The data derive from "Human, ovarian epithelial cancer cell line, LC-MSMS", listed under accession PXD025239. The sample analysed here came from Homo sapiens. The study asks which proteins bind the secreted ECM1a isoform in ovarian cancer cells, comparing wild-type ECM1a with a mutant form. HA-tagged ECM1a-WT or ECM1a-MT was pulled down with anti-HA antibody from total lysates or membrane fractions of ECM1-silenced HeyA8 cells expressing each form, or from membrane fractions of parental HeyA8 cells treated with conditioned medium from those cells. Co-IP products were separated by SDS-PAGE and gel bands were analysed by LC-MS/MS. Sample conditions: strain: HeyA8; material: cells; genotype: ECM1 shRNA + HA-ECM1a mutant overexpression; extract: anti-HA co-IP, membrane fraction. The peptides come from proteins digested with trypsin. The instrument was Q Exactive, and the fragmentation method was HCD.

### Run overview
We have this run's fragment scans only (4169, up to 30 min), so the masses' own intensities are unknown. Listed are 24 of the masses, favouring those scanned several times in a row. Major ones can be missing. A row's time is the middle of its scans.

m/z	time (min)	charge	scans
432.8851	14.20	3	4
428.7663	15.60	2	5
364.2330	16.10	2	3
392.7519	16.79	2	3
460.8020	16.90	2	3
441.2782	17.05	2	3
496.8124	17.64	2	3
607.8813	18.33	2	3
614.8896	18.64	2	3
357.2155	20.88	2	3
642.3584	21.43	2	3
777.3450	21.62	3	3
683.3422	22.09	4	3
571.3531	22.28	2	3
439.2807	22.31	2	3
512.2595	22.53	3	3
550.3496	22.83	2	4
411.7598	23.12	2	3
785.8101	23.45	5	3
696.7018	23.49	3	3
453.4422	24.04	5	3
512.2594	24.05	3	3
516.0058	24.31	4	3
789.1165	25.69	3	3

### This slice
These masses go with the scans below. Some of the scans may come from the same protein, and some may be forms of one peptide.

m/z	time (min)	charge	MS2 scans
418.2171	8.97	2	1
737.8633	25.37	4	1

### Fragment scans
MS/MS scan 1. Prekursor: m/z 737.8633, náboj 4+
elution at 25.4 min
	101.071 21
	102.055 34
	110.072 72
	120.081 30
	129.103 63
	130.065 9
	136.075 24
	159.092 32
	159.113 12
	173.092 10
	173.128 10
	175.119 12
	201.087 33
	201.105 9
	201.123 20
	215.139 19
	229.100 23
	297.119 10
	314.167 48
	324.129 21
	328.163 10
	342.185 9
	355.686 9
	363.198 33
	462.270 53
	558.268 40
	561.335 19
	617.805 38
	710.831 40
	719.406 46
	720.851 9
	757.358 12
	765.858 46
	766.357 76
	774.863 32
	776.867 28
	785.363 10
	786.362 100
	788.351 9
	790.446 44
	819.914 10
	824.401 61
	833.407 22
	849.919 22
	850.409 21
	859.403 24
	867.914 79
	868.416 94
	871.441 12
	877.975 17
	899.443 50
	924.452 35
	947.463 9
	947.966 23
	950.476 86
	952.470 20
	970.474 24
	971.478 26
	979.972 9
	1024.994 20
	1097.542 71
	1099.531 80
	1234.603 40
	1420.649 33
Likeliest peptide: no confident match

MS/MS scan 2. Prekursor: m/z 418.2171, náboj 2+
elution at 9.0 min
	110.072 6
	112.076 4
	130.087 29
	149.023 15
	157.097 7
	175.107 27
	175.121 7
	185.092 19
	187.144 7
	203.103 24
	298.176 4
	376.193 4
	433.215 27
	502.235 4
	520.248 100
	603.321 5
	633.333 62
Likeliest peptide: TTAVSSNR
Certainty: 85%
Also possible: anything else [15%]
Annotated peaks: 633.33 is y6 | 175.11 is a2 | 203.10 is b2 | 185.09 is b2-H2O | 175.12 is y1 | 376.19 is y3

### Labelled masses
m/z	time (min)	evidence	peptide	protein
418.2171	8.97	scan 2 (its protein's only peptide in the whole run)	TTAVSSNR	Uncharacterized protein FLJ40521 (Q8N7P7) (rests on one peptide)
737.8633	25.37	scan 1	unknown	-